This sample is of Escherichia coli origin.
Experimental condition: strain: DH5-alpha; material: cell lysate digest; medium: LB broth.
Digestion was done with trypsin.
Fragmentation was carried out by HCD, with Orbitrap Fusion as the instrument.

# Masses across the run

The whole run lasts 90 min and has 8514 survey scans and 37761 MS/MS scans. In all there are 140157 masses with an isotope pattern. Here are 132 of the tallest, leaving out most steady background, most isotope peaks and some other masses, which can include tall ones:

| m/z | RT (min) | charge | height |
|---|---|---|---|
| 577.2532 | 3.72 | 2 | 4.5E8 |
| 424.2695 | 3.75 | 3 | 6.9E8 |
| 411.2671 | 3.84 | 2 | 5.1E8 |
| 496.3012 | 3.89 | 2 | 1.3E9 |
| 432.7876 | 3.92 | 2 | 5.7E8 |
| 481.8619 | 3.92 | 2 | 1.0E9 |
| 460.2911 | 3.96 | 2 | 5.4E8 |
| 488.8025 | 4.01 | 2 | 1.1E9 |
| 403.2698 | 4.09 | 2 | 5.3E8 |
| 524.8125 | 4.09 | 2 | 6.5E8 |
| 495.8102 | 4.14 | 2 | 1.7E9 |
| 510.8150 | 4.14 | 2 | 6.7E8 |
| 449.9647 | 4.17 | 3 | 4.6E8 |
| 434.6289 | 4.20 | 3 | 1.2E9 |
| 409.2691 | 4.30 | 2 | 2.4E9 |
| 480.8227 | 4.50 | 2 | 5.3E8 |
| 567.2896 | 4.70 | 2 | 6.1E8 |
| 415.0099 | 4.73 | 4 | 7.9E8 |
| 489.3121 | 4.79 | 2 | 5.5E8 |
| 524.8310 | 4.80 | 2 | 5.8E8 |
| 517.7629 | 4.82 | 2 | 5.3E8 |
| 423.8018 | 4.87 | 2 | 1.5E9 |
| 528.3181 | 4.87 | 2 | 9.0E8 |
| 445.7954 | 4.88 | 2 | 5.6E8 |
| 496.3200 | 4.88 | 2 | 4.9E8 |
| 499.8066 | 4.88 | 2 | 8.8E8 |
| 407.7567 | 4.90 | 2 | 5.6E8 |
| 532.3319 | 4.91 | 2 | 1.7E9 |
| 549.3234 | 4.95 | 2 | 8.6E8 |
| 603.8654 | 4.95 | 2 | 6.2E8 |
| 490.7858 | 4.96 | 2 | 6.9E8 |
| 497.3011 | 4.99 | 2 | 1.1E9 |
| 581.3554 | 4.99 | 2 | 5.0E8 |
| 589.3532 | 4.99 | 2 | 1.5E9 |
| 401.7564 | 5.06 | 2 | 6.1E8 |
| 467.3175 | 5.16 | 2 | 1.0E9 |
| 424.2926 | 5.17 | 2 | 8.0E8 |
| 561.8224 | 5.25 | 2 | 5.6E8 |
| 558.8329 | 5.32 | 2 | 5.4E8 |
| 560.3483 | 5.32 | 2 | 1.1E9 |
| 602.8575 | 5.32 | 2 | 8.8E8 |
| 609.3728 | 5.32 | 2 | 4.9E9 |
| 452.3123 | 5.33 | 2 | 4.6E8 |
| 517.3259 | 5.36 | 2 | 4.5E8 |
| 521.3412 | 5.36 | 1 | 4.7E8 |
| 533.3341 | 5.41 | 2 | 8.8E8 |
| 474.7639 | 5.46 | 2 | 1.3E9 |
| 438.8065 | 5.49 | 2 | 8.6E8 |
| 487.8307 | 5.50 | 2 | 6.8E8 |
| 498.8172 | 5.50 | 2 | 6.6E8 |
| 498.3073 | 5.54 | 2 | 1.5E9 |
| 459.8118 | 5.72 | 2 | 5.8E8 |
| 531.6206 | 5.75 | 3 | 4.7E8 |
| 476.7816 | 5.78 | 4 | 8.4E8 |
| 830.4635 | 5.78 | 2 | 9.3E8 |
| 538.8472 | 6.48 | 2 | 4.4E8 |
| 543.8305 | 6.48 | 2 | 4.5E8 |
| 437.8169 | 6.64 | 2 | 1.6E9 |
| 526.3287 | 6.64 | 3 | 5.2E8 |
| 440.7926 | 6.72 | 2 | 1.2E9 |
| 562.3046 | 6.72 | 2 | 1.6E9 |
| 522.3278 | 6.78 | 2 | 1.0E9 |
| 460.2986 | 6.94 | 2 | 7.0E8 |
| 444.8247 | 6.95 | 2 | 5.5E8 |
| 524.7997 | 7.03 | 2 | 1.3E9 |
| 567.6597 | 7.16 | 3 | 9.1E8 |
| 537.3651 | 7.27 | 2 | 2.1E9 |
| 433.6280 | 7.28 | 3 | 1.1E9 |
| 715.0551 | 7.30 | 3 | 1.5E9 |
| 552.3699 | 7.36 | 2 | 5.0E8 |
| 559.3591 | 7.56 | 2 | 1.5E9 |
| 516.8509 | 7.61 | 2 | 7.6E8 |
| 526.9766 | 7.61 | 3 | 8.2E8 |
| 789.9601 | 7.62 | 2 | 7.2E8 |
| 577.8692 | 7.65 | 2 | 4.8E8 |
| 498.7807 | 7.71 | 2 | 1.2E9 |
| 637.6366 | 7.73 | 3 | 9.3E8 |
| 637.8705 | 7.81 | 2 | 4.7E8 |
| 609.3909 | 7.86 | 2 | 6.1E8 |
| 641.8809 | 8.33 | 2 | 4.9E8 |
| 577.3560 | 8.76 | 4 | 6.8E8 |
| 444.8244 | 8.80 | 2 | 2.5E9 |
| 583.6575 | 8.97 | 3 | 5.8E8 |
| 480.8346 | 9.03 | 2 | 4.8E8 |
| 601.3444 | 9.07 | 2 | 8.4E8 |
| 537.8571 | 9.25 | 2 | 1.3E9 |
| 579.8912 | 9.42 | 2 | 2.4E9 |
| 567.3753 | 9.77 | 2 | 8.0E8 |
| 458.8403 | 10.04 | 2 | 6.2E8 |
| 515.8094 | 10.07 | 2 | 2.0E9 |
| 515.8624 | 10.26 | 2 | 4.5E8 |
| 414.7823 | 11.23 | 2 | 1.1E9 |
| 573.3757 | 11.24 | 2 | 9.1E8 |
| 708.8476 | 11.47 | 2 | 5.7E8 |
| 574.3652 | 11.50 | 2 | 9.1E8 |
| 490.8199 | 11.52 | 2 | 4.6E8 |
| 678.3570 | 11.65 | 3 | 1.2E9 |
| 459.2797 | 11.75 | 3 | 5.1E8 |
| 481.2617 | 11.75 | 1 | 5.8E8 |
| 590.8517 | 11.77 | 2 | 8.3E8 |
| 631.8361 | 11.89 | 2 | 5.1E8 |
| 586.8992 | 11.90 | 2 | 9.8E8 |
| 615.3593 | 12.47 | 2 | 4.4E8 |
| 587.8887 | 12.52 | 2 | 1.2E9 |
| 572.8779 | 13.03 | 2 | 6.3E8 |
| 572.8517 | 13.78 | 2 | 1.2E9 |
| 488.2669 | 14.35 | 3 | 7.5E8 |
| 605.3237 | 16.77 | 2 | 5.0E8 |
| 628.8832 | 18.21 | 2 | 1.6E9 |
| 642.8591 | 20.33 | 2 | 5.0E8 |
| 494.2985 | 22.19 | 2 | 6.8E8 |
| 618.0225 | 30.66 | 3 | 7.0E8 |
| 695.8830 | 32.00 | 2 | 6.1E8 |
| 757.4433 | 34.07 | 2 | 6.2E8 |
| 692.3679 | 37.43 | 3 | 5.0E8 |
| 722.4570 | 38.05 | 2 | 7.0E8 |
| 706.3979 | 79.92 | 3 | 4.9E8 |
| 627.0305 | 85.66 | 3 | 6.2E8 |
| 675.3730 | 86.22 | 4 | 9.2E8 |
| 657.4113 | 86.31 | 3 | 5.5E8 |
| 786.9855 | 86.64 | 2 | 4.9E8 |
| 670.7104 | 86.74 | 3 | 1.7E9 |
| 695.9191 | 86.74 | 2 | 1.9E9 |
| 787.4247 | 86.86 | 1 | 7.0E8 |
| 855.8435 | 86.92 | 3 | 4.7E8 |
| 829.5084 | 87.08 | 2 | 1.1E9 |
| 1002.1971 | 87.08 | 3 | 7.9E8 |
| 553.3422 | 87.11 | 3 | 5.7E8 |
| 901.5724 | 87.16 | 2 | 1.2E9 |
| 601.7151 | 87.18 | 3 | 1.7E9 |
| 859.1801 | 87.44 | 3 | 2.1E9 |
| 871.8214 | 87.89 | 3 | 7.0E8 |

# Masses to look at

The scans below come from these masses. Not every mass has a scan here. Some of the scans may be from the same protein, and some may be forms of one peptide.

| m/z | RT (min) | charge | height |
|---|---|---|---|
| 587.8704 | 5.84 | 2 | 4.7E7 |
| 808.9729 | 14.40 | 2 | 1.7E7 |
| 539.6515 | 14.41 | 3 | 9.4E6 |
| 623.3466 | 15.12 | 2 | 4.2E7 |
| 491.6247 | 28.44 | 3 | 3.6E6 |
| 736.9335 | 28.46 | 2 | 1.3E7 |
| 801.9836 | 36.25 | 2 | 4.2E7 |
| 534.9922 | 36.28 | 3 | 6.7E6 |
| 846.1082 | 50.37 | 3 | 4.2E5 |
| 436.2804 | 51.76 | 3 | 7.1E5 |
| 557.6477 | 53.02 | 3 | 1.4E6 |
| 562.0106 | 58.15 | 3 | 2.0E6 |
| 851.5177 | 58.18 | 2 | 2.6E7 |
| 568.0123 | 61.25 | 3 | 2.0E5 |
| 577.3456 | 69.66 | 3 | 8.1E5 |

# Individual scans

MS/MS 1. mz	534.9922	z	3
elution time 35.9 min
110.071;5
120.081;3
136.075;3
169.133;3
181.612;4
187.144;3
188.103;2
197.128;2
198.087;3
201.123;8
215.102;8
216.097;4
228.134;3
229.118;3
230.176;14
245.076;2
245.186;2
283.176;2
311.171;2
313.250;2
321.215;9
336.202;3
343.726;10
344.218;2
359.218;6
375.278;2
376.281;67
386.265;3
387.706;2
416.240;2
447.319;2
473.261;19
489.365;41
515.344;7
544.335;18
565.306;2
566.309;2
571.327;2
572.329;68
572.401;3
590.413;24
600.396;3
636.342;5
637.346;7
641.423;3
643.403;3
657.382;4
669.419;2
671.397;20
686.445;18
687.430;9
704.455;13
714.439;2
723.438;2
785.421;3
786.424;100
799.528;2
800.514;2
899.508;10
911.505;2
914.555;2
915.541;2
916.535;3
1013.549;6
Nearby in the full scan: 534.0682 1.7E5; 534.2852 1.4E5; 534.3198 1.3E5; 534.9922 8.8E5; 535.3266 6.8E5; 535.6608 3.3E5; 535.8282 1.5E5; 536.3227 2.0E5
Peak annotations: 376.281 [y1], 489.365 [y2], 245.186 [y2(2+)], 590.413 [y3], 704.455 [y4], 359.218 [b1], 416.240 [b2], 473.261 [b3], 572.329 [b4], 671.397 [b5], 786.424 [b6], 899.508 [b7], 1013.549 [b8], 572.401 [y3-18], 686.445 [y4-18], 687.430 [y4-17], 343.726 [y4-18(2+)], 344.218 [y4-17(2+)], 799.528 [y5-18], 800.514 [y5-17], 914.555 [y6-18], 915.541 [y6-17], 544.335 [a4], 643.403 [a5]
Shortlist:
1. [TMT6plex]-EGGVVDLNTLK[TMT6plex] (99%)
Source protein: Large ribosomal subunit protein uL15 (rplO, P02413)

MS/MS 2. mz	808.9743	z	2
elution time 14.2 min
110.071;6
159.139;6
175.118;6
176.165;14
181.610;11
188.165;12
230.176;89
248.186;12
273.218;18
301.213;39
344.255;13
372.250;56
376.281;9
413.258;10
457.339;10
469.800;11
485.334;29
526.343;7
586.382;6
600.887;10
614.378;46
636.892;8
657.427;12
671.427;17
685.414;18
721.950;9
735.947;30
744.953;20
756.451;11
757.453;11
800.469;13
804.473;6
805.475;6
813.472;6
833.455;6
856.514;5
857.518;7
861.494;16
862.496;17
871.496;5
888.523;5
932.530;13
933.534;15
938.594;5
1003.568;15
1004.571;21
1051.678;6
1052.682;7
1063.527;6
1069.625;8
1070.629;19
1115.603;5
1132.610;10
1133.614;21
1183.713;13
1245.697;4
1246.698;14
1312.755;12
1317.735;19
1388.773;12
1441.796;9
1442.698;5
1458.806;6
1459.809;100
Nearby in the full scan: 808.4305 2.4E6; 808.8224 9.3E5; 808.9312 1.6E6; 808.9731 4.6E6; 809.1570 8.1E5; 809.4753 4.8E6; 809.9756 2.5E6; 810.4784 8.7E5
Peak annotations: 804.473 [y5], 861.494 [y6], 932.530 [y7], 1003.568 [y8], 1132.610 [y9], 1245.697 [y10], 301.213 [b1], 372.250 [b2], 485.334 [b3], 614.378 [b4], 685.414 [b5], 756.451 [b6], 813.472 [b7], 273.218 [a1], 344.255 [a2], 457.339 [a3], 586.382 [a4], 805.475 [y5 iso1], 862.496 [y6 iso1]
Shortlist:
1. [TMT6plex]-AAIEAAGGK[TMT6plex]IEE (99%)
Source protein: Large ribosomal subunit protein uL15 (rplO, P02413)

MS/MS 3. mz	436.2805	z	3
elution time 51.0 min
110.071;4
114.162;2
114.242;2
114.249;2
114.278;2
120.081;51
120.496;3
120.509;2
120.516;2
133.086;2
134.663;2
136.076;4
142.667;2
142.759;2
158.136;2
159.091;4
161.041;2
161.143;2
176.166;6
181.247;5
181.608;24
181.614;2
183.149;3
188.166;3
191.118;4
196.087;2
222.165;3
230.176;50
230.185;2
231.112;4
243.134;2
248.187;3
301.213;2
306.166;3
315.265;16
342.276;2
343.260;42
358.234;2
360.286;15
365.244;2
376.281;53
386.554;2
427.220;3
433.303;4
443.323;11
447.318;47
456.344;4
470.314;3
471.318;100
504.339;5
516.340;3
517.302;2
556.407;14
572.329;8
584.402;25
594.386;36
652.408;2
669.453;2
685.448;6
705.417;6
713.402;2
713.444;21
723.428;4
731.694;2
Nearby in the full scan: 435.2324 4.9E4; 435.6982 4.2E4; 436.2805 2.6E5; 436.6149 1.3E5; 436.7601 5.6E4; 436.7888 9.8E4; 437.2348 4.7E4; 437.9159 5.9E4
Peak annotations: 376.281 [y1], 447.318 [y2], 594.386 [y3], 723.428 [y4], 343.260 [b1], 471.318 [b2], 584.402 [b3], 713.444 [b4], 705.417 [y4-18], 315.265 [a1], 443.323 [a2], 556.407 [a3], 685.448 [a4], 243.134 [int. IE], 120.081 [imm F]
Shortlist:
1. [TMT6plex]-IQIEFAK[TMT6plex] (99%)
Source protein: Large ribosomal subunit protein uL15 (rplO, P02413)

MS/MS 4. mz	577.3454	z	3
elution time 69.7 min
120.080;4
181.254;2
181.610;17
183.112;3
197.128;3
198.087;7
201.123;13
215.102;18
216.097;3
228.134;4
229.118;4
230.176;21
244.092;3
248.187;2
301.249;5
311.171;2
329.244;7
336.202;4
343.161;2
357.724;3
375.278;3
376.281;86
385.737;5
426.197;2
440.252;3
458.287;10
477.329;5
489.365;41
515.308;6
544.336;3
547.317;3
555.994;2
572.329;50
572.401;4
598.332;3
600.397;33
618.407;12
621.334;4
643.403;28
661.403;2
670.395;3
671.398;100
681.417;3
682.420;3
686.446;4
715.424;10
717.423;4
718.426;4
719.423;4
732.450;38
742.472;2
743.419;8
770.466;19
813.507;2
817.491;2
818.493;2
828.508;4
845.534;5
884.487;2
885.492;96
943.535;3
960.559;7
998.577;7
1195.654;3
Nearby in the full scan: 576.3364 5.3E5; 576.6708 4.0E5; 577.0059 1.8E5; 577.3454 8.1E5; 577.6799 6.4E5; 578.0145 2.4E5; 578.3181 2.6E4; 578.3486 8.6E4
Peak annotations: 376.281 [y1], 489.365 [y2], 618.407 [y3], 732.450 [y4], 845.534 [y5], 960.559 [y6], 329.244 [b1], 458.287 [b2], 515.308 [b3], 572.329 [b4], 671.398 [b5], 770.466 [b6], 885.492 [b7], 998.577 [b8], 600.397 [y3-18], 715.424 [y4-17], 357.724 [y4-18(2+)], 828.508 [y5-17], 943.535 [y6-17], 301.249 [a1], 544.336 [a4], 643.403 [a5], 742.472 [a6], 215.102 [int. VD]
Shortlist:
1. [TMT6plex]-VEGGVVDLNT[Formyl]LK[TMT6plex] (90%)
Source protein: Large ribosomal subunit protein uL15 (rplO, P02413)

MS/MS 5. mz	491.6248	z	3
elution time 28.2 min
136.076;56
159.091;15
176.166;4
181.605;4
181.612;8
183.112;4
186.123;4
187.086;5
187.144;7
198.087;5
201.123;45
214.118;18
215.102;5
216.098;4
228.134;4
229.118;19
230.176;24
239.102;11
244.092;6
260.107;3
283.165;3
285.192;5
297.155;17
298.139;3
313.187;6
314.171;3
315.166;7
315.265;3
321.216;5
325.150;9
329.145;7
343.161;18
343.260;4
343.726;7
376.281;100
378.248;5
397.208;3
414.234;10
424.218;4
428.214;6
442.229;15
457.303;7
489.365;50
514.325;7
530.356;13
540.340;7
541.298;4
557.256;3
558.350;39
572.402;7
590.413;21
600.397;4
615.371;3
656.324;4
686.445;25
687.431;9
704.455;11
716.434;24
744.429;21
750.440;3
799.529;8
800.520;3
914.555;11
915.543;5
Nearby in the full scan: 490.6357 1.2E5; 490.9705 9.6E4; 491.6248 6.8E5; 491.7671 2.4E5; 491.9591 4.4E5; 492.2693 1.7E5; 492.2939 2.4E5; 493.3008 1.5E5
Against scan 1, the neutral mass is about 130.10 Da lighter. The peaks in common include scan 1's y3 and y4. Shifted by that mass: scan 1's b1 to 229.118 (b2 here), b3 to 343.161 (b4 here), b4 to 442.229 (b5 here), b5 to 541.298 (b6 here), b6 to 656.324 (b7 here).
Peak annotations: 590.413 [y3], 704.455 [y4], 229.118 [b2], 343.161 [b4], 442.229 [b5], 541.298 [b6], 656.324 [b7], 572.402 [y3-18], 686.445 [y4-18], 343.726 [y4-18(2+)], 799.529 [y5-18], 914.555 [y6-18], 915.543 [y6-17], 325.150 [b4-18], 424.218 [b5-18], 201.123 [a2], 315.166 [a4], 414.234 [a5], 198.087 [int. NT-18], 214.118 [int. GGV], 215.102 [int. VD], 216.098 [int. NT], 228.134 [int. LN], 244.092 [int. EGG], 313.187 [int. GGVV], 314.171 [int. VVD]
Shortlist:
1. VEGGVVDLNTLK[TMT6plex] (99%)
Source protein: Large ribosomal subunit protein uL15 (rplO, P02413)

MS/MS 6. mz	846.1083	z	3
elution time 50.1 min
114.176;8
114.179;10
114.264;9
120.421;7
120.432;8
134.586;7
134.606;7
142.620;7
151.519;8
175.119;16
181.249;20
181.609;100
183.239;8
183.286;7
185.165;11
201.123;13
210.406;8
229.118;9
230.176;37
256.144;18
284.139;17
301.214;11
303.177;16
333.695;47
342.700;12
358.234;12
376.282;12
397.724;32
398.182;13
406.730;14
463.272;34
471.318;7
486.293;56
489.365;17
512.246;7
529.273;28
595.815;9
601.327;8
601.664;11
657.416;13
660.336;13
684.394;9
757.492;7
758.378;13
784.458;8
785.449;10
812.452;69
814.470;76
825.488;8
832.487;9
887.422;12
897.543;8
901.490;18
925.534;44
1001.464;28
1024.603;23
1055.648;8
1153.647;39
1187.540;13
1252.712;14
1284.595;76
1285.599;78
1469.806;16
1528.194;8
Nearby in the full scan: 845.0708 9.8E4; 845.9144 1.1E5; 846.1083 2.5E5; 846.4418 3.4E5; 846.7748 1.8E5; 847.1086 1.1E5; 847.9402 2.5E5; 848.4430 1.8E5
Peak annotations: 175.119 [y1], 303.177 [y2], 529.273 [y4], 758.378 [y6], 887.422 [y7], 1001.464 [y8], 1187.540 [y9], 1284.595 [y10], 358.234 [b1], 486.293 [b2], 684.394 [b4], 812.452 [b5], 925.534 [b6], 1024.603 [b7], 1153.647 [b8], 1252.712 [b9], 512.246 [y4-17], 897.543 [a6], 398.182 [int. PWN], 1285.599 [y10 iso1]
Shortlist:
1. [TMT6plex]-QQPTQLVEVPWNEQTPEQR (99%)
Source protein: Cell division protein FtsN (ftsN, P29131)

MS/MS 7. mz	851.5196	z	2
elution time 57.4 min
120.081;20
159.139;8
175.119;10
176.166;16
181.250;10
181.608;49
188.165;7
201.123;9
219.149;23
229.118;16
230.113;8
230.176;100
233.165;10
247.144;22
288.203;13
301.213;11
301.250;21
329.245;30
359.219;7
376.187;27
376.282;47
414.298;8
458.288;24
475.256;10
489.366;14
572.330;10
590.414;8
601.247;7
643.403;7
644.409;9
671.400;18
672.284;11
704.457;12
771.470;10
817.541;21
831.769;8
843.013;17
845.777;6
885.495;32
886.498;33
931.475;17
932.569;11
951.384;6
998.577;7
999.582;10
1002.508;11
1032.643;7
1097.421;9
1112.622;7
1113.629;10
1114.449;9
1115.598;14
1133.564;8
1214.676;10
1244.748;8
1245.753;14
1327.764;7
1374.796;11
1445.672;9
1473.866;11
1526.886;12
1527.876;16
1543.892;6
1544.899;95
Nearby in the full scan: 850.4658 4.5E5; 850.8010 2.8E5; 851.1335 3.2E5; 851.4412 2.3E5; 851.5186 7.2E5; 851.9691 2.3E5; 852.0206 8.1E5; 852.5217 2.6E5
Against scan 5, the neutral mass is about 229.17 Da heavier. The peaks in common include that scan's y3 and y4. Moved by the same mass: scan 5's b2 to 458.288, b4 to 572.330, b5 to 671.400, b7 to 885.495.
Peak annotations: 376.282 [y1], 489.366 [y2], 590.414 [y3], 704.457 [y4], 817.541 [y5], 932.569 [y6], 1244.748 [y10], 329.245 [b1], 458.288 [b2], 572.330 [b4], 671.400 [b5], 885.495 [b7], 998.577 [b8], 1112.622 [b9], 301.250 [a1], 643.403 [a5], 843.013 [precursor-17(2+)], 886.498 [b7 iso1], 1113.629 [b9 iso1]
Shortlist:
1. [TMT6plex]-VEGGVVDLNTLK[TMT6plex] (99%)
Source protein: Large ribosomal subunit protein uL15 (rplO, P02413)

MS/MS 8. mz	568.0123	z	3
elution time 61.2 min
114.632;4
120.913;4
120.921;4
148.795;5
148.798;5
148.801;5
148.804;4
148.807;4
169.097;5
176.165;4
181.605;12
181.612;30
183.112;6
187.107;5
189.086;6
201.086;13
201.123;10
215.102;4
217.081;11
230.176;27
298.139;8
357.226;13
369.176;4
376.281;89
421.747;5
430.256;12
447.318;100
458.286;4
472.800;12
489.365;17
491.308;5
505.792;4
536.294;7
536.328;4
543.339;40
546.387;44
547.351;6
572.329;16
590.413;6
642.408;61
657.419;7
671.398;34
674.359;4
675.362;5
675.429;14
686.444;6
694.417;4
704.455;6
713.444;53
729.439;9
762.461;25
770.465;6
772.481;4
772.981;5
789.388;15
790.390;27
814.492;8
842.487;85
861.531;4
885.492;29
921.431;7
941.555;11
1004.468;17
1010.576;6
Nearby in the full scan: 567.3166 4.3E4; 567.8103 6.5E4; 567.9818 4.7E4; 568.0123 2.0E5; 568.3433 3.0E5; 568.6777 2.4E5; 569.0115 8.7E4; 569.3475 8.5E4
The same neutral mass as scan 7, at another charge, but 4 min later. Shared peaks include scan 7's b2, b4, b5, b7, y1, y2, y3 and y4.
Peak annotations: 376.281 [y1], 489.365 [y2], 590.413 [y3], 704.455 [y4], 458.286 [b2], 572.329 [b4], 671.398 [b5], 770.465 [b6], 885.492 [b7], 686.444 [y4-18]
Shortlist:
1. [TMT6plex]-VEGGVVDLNTLK[TMT6plex] (99%)
Source protein: Large ribosomal subunit protein uL15 (rplO, P02413)

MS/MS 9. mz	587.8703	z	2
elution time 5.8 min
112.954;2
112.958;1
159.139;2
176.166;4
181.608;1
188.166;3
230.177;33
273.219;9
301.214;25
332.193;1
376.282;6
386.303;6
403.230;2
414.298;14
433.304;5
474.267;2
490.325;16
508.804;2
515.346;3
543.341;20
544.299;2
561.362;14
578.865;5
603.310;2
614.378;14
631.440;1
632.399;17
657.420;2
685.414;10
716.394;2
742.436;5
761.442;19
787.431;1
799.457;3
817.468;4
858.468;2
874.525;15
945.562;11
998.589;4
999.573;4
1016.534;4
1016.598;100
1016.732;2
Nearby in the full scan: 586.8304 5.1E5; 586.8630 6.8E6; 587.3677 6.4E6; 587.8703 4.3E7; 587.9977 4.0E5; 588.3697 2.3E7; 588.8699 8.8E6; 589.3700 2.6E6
Relative to scan 2, the neutral mass is about 442.21 Da lighter. Recurring here: scan 2's b1. Shifted by that mass: that scan's y7 to 490.325 (y3 here), y8 to 561.362 (y4 here).
Peak annotations: 376.282 [y1], 433.304 [y2], 490.325 [y3], 561.362 [y4], 632.399 [y5], 761.442 [y6], 874.525 [y7], 301.214 [b1], 414.298 [b2], 543.341 [b3], 614.378 [b4], 685.414 [b5], 742.436 [b6], 799.457 [b7], 273.219 [a1], 386.303 [a2], 515.346 [a3], 657.420 [a5], 578.865 [precursor-18(2+)]
Shortlist:
1. [TMT6plex]-AIEAAGGK[TMT6plex] (99%)
Source protein: Large ribosomal subunit protein uL15 (rplO, P02413) (or a close relative)

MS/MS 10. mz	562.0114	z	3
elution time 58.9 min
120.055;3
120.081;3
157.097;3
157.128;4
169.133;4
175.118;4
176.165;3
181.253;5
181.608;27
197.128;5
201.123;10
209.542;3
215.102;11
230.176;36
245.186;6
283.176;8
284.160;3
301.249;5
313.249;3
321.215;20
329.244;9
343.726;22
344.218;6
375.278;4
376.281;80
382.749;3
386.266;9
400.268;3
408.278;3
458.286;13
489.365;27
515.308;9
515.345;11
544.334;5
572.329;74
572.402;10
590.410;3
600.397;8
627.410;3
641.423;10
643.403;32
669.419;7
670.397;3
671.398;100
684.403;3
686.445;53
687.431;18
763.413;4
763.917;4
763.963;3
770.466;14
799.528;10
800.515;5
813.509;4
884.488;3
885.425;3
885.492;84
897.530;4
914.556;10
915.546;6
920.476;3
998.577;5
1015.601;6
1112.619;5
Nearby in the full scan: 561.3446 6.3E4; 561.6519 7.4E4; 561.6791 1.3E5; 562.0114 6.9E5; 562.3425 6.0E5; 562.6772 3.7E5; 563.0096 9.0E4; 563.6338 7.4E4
Compared with scan 8, the neutral mass is about 18.00 Da lighter. The peaks in common include that scan's b2, b4, b5, b6, b7, y1 and y2. Moved by the same mass: that scan's y3 to 572.402, y4 to 686.445.
Peak annotations: 376.281 [y1], 489.365 [y2], 245.186 [y2(2+)], 572.402 [y3], 686.445 [y4], 343.726 [y4(2+)], 799.528 [y5], 400.268 [y5(2+)], 914.556 [y6], 329.244 [b1], 458.286 [b2], 515.308 [b3], 572.329 [b4], 671.398 [b5], 770.466 [b6], 885.492 [b7], 998.577 [b8], 1112.619 [b9], 669.419 [y4-17], 897.530 [y6-17], 301.249 [a1], 544.334 [a4], 643.403 [a5], 157.097 [int. GV], 169.133 [int. T[Dehydrated]L-28], 197.128 [int. T[Dehydrated]L], 215.102 [int. VD]
Shortlist:
1. [TMT6plex]-VEGGVVDLNT[Dehydrated]LK[TMT6plex] (90%)
Source protein: Large ribosomal subunit protein uL15 (rplO, P02413)

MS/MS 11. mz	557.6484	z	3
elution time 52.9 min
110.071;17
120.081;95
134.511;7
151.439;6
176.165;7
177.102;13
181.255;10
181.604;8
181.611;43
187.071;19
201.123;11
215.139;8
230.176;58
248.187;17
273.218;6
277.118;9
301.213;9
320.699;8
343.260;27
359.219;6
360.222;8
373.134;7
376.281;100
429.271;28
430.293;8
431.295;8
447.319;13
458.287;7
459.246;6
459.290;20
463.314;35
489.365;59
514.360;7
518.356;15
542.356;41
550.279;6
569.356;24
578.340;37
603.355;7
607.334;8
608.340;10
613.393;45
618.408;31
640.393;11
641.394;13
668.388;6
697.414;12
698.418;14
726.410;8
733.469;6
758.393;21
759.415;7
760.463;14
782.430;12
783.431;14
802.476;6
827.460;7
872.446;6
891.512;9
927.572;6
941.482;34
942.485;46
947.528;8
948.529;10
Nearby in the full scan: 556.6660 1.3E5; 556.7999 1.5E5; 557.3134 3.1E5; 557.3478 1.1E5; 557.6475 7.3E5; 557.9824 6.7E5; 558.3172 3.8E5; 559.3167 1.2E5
Peak annotations: 376.281 [y1], 463.314 [y2], 578.340 [y3], 782.430 [y5], 301.213 [b1], 429.271 [b2], 542.356 [b3], 613.393 [b4], 760.463 [b5], 273.218 [a1], 514.360 [a3], 120.081 [imm F]
Shortlist:
1. [TMT6plex]-AQLAFEGFDSK[TMT6plex] (99%)
Source protein: Cell division protein FtsN (ftsN, P29131)

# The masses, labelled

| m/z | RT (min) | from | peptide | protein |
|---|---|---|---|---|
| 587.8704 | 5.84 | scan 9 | [TMT6plex]-AIEAAGGK[TMT6plex] | rplO (or a close relative) |
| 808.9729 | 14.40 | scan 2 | [TMT6plex]-AAIEAAGGK[TMT6plex]IEE | rplO |
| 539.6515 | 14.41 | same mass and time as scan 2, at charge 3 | [TMT6plex]-AAIEAAGGK[TMT6plex]IEE | rplO |
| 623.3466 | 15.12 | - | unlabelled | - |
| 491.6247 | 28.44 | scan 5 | VEGGVVDLNTLK[TMT6plex] | rplO |
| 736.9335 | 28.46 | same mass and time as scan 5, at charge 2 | VEGGVVDLNTLK[TMT6plex] | rplO |
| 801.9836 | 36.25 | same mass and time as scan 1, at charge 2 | [TMT6plex]-EGGVVDLNTLK[TMT6plex] | rplO |
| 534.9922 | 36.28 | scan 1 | [TMT6plex]-EGGVVDLNTLK[TMT6plex] | rplO |
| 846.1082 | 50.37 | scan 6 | [TMT6plex]-QQPTQLVEVPWNEQTPEQR | ftsN |
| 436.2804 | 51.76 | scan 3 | [TMT6plex]-IQIEFAK[TMT6plex] | rplO |
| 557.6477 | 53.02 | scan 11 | [TMT6plex]-AQLAFEGFDSK[TMT6plex] | ftsN |
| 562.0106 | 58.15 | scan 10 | [TMT6plex]-VEGGVVDLNT[Dehydrated]LK[TMT6plex] | rplO |
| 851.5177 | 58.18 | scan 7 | [TMT6plex]-VEGGVVDLNTLK[TMT6plex] | rplO |
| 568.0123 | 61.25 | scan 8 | [TMT6plex]-VEGGVVDLNTLK[TMT6plex] | rplO |
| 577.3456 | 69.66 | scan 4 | [TMT6plex]-VEGGVVDLNT[Formyl]LK[TMT6plex] | rplO |

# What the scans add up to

- Scans 1, 2, 3, 4, 5, 7, 8, 9 and 10: 5 peptides of Large ribosomal subunit protein uL15 (rplO, P02413). These scans cover residues 85-96, 103-109 and 133-144 of its 144 residues. 1 of the peptides could also come from a close relative.
- Scans 6 and 11: 2 peptides of Cell division protein FtsN (ftsN, P29131). These scans cover residues 131-149 and 266-276 of its 319 residues.